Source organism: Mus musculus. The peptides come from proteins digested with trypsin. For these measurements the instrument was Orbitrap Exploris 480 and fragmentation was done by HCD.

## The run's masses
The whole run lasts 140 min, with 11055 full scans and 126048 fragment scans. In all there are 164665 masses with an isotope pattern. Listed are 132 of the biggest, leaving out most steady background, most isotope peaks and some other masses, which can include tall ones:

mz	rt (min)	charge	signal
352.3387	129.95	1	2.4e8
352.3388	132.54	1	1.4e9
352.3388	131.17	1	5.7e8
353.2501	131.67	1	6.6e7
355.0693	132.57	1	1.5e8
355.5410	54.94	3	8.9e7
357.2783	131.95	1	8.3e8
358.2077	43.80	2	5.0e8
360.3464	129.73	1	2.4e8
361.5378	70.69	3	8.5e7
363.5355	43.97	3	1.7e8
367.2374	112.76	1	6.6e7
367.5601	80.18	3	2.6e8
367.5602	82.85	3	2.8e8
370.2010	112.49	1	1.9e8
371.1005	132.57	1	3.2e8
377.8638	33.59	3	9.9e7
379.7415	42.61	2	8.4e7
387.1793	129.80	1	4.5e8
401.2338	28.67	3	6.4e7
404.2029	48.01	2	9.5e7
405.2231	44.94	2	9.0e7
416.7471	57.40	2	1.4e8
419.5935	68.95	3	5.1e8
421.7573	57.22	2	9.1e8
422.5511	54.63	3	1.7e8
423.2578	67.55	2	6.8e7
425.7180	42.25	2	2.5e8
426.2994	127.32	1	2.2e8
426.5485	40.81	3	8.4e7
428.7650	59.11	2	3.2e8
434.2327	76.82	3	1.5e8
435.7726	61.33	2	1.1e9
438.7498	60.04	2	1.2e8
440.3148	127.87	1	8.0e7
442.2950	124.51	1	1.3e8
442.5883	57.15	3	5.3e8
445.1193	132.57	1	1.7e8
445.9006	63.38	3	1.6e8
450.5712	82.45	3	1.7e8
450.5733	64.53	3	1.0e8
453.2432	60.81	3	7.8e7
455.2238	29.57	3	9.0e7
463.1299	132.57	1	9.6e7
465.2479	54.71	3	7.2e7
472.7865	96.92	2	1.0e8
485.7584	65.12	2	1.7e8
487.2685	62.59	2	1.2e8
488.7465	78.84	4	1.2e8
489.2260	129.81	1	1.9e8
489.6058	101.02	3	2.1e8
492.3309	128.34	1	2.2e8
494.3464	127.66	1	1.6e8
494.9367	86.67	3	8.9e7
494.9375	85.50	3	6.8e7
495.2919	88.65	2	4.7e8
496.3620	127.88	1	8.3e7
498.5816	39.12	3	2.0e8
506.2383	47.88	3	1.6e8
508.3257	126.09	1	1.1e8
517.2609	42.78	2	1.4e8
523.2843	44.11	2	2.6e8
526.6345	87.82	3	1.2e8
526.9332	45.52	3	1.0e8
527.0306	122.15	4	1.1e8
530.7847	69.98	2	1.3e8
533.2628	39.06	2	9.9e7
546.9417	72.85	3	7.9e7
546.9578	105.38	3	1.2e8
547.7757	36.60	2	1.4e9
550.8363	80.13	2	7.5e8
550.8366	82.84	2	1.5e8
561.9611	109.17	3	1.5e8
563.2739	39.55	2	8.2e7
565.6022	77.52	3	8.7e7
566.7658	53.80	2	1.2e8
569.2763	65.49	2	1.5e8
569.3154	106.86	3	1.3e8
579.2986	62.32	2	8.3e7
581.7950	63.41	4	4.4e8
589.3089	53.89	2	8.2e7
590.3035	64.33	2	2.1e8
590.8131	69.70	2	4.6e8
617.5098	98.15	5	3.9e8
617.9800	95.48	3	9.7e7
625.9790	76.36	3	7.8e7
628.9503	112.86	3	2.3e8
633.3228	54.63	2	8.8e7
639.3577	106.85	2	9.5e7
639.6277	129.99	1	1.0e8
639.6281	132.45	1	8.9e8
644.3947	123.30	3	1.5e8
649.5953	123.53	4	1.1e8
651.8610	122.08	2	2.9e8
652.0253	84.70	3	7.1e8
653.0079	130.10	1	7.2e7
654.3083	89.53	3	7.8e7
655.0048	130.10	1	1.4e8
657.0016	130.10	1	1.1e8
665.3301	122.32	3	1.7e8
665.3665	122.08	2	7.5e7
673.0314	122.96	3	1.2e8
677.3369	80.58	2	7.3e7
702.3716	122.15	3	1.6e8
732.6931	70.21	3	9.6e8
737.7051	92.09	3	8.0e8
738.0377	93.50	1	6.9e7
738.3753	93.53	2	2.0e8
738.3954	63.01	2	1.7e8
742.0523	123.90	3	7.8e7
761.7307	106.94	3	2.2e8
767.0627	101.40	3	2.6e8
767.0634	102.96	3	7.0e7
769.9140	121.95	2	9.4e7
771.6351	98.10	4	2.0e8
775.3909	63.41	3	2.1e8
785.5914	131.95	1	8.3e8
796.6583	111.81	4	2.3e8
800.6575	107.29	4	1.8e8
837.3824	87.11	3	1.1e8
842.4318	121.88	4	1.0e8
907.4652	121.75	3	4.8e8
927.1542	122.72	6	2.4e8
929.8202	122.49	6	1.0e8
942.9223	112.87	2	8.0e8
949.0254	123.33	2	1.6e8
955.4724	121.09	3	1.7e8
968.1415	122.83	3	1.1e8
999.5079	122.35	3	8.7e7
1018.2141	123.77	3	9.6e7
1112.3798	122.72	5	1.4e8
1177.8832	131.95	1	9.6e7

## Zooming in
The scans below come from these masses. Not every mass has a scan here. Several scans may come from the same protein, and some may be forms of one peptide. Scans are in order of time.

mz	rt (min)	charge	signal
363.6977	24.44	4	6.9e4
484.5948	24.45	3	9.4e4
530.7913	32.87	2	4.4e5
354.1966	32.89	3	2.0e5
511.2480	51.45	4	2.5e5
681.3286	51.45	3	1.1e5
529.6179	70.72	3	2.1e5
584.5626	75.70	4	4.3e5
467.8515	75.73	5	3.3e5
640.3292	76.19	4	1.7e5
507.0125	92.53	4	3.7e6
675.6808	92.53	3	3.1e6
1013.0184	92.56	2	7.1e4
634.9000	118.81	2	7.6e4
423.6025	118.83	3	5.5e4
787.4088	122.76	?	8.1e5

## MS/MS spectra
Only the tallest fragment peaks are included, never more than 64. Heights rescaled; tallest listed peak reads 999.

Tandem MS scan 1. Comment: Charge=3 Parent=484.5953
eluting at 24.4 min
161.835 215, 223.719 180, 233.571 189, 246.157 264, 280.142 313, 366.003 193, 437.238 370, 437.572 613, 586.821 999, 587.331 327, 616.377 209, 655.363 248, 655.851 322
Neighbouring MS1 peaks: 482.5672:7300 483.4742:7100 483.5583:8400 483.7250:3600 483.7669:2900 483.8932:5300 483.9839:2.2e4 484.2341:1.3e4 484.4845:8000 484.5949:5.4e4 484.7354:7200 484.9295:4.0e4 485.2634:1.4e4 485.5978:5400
Peaks accounted for:
y2 +AR 246.157
y5 +LKE 616.377
y10(2+) 586.821
y11(2+) +H 655.363
y11(3+) 437.238
b3 +AAH 280.142
Proposed peptides:
* AAHAAREELKEAR (90%)
Source protein: Lamin-B2 (Lmnb2, P21619)

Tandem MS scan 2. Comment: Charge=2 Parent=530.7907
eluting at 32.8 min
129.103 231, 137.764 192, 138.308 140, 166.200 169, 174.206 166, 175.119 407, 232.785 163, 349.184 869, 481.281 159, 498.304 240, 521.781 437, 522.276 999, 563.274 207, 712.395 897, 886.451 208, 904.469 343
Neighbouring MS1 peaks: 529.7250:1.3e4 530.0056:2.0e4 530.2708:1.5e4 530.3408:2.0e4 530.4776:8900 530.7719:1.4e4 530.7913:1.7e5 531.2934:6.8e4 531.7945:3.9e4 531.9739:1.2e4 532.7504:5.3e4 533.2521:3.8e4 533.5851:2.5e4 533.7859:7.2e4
Peaks accounted for:
y1 +R 175.119
y3 +SS 349.184
y5 +VD 563.274
y8 +LVE 904.469
b4 498.304
b6 +VD 712.395
b8 +SS 886.451
b4-17 481.281
parent-18(2+) 521.781
parent-17(2+) 522.276
Proposed peptides:
* RLVEVDSSR (98%)
Source protein: Lamin-B2 (Lmnb2, P21619)

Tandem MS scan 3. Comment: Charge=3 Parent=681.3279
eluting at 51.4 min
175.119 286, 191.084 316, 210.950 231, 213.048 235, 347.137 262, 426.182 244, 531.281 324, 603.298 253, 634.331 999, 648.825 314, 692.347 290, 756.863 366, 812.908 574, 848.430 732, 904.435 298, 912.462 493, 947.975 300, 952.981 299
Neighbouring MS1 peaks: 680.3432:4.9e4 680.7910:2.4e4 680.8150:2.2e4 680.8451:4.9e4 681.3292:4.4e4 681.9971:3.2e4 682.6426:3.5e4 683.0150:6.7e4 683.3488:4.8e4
Peaks accounted for:
y1 +R 175.119
y10(2+) 634.331
y13(2+) +LED 812.908
y14(2+) +A 848.430
y15(2+) +Q 912.462
y16(2+) +A 947.975
b3 +M[Oxidation]AQ 347.137
a2 191.084
Proposed peptides:
* M[Oxidation]AQALEDLRSQHDEQVR (90%)
Source protein: Lamin-B2 (Lmnb2, P21619)

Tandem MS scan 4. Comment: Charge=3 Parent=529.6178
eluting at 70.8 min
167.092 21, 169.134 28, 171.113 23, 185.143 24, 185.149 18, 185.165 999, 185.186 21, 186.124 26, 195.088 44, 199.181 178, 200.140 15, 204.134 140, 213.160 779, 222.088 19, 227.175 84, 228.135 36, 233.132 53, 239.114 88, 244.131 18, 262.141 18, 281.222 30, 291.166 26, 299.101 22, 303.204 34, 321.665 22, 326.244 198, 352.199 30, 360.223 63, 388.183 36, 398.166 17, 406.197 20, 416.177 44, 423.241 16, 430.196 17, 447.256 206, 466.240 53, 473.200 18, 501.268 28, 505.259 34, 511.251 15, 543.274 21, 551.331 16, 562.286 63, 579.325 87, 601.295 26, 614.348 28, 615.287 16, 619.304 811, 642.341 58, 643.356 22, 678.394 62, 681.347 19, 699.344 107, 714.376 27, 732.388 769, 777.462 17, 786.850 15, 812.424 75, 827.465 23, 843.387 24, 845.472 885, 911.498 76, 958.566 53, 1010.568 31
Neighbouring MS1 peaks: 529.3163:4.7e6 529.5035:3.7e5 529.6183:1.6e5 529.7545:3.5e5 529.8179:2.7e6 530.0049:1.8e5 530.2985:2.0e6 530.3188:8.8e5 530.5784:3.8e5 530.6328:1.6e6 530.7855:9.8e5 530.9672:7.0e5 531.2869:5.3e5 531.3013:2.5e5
Peaks accounted for:
y6 732.388
b2 +NL 228.135
y6-18 714.376
a2 200.140
Proposed peptides:
* NLLAQESVETQNLK (60%)
* something else (40%)
Source protein: Afadin- and alpha-actinin-binding protein (Ssx2ip, Q8VC66), if the peptide is right

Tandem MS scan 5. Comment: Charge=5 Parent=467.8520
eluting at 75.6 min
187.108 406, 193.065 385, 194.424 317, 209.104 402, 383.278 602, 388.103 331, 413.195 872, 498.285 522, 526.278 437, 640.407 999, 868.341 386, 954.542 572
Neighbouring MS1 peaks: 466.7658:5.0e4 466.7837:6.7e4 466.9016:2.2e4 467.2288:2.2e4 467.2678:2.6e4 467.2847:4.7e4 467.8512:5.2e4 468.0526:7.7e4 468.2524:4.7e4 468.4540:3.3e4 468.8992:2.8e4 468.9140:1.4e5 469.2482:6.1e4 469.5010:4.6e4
Peaks accounted for:
y6 640.407
b2 +AH 209.104
b4 +FG 413.195
b5 +L 526.278
a5 498.285
int(SV) 187.108
Proposed peptides:
* AHFGLPSVEAEDKEGKPPISVK (60%)
* something else (40%)
Source protein: AP-1 complex subunit mu-1 (Ap1m1, P35585), if the peptide is right

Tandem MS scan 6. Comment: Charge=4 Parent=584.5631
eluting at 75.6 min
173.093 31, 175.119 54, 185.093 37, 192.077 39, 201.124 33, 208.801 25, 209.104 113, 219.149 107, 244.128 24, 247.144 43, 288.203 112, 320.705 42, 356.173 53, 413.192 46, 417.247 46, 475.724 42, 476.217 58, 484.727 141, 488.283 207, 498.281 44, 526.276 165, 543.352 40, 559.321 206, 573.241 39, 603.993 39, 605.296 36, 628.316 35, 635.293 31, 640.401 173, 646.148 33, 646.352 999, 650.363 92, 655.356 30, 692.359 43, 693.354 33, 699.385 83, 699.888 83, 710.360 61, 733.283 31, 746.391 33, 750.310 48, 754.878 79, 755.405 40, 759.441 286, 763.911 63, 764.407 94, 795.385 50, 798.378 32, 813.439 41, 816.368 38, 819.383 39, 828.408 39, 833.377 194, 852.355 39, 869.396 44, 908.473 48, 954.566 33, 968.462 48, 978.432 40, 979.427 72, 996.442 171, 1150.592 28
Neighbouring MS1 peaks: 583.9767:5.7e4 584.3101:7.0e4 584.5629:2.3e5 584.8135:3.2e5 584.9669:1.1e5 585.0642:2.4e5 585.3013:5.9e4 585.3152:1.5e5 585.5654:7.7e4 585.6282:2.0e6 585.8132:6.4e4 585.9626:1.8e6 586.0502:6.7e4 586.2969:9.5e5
Peaks accounted for:
y5 543.352
y6 +P 640.401
y6(2+) 320.705
y9 +EGK 954.566
y13(2+) 699.385
y14(2+) +E 763.911
y15(2+) +V 813.439
y17(3+) +PS 603.993
y21(3+) 755.405
b2 +AH 209.104
b3 +F 356.173
b4 +G 413.192
b5 +L 526.276
b7 +PS 710.360
y12-17(2+) 655.356
b7-18 692.359
a5 498.281
y13(2+)+i 699.888
y14(2+)+i 764.407
Proposed peptides:
* AHFGLPSVEAEDKEGKPPISVK (99%)
Source protein: AP-1 complex subunit mu-1 (Ap1m1, P35585)

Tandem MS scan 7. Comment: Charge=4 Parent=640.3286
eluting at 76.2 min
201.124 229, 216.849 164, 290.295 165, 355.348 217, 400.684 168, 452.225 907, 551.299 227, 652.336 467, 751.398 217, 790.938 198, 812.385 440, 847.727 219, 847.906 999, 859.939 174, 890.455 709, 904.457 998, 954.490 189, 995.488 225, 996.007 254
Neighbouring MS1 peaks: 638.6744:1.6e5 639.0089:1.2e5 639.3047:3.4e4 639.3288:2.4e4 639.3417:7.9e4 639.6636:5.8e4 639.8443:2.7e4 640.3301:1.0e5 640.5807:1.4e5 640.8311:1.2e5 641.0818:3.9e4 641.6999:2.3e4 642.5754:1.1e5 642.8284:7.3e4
Peaks accounted for:
y4 452.225
y5 +V 551.299
y6 +T 652.336
y7 +V 751.398
b14(2+) 812.385
b15(2+) +A 847.906
b16(2+) +L 904.457
b18-18(2+) 995.488
b18-17(2+) 996.007
int(IS) 201.124
Proposed peptides:
* DRPQNVDISRPSEEALVTVPAHQ (90%)
Source protein: 6-phosphofructo-2-kinase/fructose-2,6-bisphosphatase 4 (Pfkfb4, Q6DTY7)

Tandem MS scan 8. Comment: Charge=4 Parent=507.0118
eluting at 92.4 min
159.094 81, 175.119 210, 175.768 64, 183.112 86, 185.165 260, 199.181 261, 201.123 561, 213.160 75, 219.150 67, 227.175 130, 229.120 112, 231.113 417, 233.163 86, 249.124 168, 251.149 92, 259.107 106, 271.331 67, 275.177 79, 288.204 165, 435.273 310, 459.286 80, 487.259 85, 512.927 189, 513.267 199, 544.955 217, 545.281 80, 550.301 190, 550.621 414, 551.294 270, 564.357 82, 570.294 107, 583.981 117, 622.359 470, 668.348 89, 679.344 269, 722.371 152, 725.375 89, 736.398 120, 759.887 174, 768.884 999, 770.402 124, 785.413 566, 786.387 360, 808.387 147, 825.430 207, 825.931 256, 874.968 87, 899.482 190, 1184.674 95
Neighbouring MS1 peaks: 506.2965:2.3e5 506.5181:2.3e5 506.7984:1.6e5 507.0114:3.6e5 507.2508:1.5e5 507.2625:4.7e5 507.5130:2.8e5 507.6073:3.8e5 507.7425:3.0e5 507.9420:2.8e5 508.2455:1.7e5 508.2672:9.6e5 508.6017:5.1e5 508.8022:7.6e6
Peaks accounted for:
y1 +R 175.119
y2 +I 288.204
y3 +F 435.273
y4 +D 550.301
y5 +E 679.344
y6 +E 808.387
y11(2+) 725.375
y12(2+) +S 768.884
y12(3+) 512.927
y13(2+) +I 825.430
y13(3+) 550.621
y14(2+) +V 874.968
y12-18(2+) 759.887
b2-18 259.107
a2 249.124
y13(2+)+i 825.931
Proposed peptides:
* EFVISDRKELEEDFIR (99%)
Source protein: Coactosin-like protein (Cotl1, Q9CQI6)

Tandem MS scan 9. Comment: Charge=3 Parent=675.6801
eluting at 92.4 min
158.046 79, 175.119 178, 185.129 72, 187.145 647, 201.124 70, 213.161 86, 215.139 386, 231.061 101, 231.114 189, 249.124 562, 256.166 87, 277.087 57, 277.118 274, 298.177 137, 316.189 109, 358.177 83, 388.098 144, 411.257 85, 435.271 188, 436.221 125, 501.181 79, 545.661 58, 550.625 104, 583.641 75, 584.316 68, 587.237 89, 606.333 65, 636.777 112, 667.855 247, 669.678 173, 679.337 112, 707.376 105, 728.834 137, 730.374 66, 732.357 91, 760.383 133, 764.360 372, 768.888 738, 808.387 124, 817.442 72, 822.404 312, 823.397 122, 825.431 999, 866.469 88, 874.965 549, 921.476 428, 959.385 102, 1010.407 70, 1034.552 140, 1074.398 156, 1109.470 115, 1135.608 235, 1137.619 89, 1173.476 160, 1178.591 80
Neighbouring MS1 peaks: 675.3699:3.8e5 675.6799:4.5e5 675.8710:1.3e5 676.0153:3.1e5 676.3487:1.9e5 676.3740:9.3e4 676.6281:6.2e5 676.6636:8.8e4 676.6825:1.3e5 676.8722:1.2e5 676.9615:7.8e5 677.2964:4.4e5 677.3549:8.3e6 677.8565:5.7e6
Same neutral mass as scan 8, in a different charge state and at about the same time. Recurring here: that scan's y1, y3, y5, y6, y12(2+), y13(2+), y13(3+) and y14(2+).
Peaks accounted for:
y1 +R 175.119
y3 +FI 435.271
y5 +ED 679.337
y6 +E 808.387
y7 +L 921.476
y9 +KE 1178.591
y10(2+) +R 667.855
y12(2+) +SD 768.888
y13(2+) +I 825.431
y13(3+) 550.625
y14(2+) +V 874.965
y14(3+) 583.641
b2 +EF 277.118
y12-17(2+) 760.383
b3-18 358.177
a2 249.124
parent-18(3+) 669.678
int(IS) 201.124
int(VI) 213.161
Proposed peptides:
* EFVISDRKELEEDFIR (99%)
Source protein: Coactosin-like protein (Cotl1, Q9CQI6)
Likely co-fragmented peptide: TLTIVDTGIGMTK [z=2] - b2 215.139, b3 316.189, y4 436.221, y6 606.333, y7 707.376, y8 822.404, y10 1034.552, y11 1135.608

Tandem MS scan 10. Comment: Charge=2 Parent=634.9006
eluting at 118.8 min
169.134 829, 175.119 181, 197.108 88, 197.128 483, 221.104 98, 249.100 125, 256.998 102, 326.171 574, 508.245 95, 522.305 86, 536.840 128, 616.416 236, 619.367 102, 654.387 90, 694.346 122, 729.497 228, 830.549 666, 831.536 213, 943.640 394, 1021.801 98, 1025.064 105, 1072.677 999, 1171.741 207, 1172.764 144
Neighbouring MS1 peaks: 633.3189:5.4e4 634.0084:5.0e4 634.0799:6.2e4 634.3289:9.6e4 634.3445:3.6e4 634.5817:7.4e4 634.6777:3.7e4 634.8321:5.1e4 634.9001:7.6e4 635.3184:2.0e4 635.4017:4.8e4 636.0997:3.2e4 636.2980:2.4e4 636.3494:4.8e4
Peaks accounted for:
y1 +R 175.119
y5 616.416
y6 +I 729.497
y7 +T 830.549
y8 +I 943.640
y9 +E 1072.677
y9(2+) 536.840
y10 +V 1171.741
b2 +PV 197.128
b3 +E 326.171
a2 169.134
Proposed peptides:
* PVEITISLLKR (99%)
Source protein: UMP-CMP kinase (Cmpk1, Q9DBP5)

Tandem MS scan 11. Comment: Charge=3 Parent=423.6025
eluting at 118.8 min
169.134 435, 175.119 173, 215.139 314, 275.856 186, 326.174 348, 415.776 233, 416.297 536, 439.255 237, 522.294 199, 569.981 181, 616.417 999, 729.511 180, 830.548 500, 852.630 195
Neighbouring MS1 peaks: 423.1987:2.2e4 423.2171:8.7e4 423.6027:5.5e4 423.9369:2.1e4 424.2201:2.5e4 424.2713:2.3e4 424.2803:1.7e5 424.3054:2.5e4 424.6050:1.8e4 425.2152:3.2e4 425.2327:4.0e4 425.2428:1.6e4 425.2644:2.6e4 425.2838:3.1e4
Same neutral mass as scan 10, at another charge and at about the same time. Shared peaks include scan 10's b3, y1, y5 and y7.
Peaks accounted for:
y1 +R 175.119
y3 +LK 416.297
y5 +SL 616.417
y7 +TI 830.548
y7(2+) 415.776
b3 +PVE 326.174
b4 +I 439.255
b5-18 522.294
a2 169.134
int(IT) 215.139
Proposed peptides:
* PVEITISLLKR (99%)
Source protein: UMP-CMP kinase (Cmpk1, Q9DBP5)

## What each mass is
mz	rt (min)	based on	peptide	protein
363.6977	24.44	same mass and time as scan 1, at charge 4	AAHAAREELKEAR	Lmnb2
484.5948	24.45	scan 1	AAHAAREELKEAR	Lmnb2
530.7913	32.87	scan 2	RLVEVDSSR	Lmnb2
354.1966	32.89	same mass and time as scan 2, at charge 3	RLVEVDSSR	Lmnb2
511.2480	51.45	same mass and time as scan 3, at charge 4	M[Oxidation]AQALEDLRSQHDEQVR	Lmnb2
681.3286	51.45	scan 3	M[Oxidation]AQALEDLRSQHDEQVR	Lmnb2
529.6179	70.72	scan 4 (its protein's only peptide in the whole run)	NLLAQESVETQNLK (uncertain)	Ssx2ip, if the peptide is right (rests on one peptide)
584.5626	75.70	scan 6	AHFGLPSVEAEDKEGKPPISVK	Ap1m1
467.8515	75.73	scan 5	AHFGLPSVEAEDKEGKPPISVK (uncertain)	Ap1m1, if the peptide is right
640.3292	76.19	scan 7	DRPQNVDISRPSEEALVTVPAHQ	Pfkfb4
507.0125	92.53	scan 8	EFVISDRKELEEDFIR	Cotl1
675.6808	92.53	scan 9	EFVISDRKELEEDFIR	Cotl1
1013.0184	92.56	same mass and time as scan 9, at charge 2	EFVISDRKELEEDFIR	Cotl1
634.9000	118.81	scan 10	PVEITISLLKR	Cmpk1
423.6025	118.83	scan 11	PVEITISLLKR	Cmpk1
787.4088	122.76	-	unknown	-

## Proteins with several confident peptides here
- Scans 1, 2 and 3: 3 peptides of Lamin-B2 (Lmnb2, P21619). These scans cover residues 218-226, 234-250 and 277-289 of its 596 residues.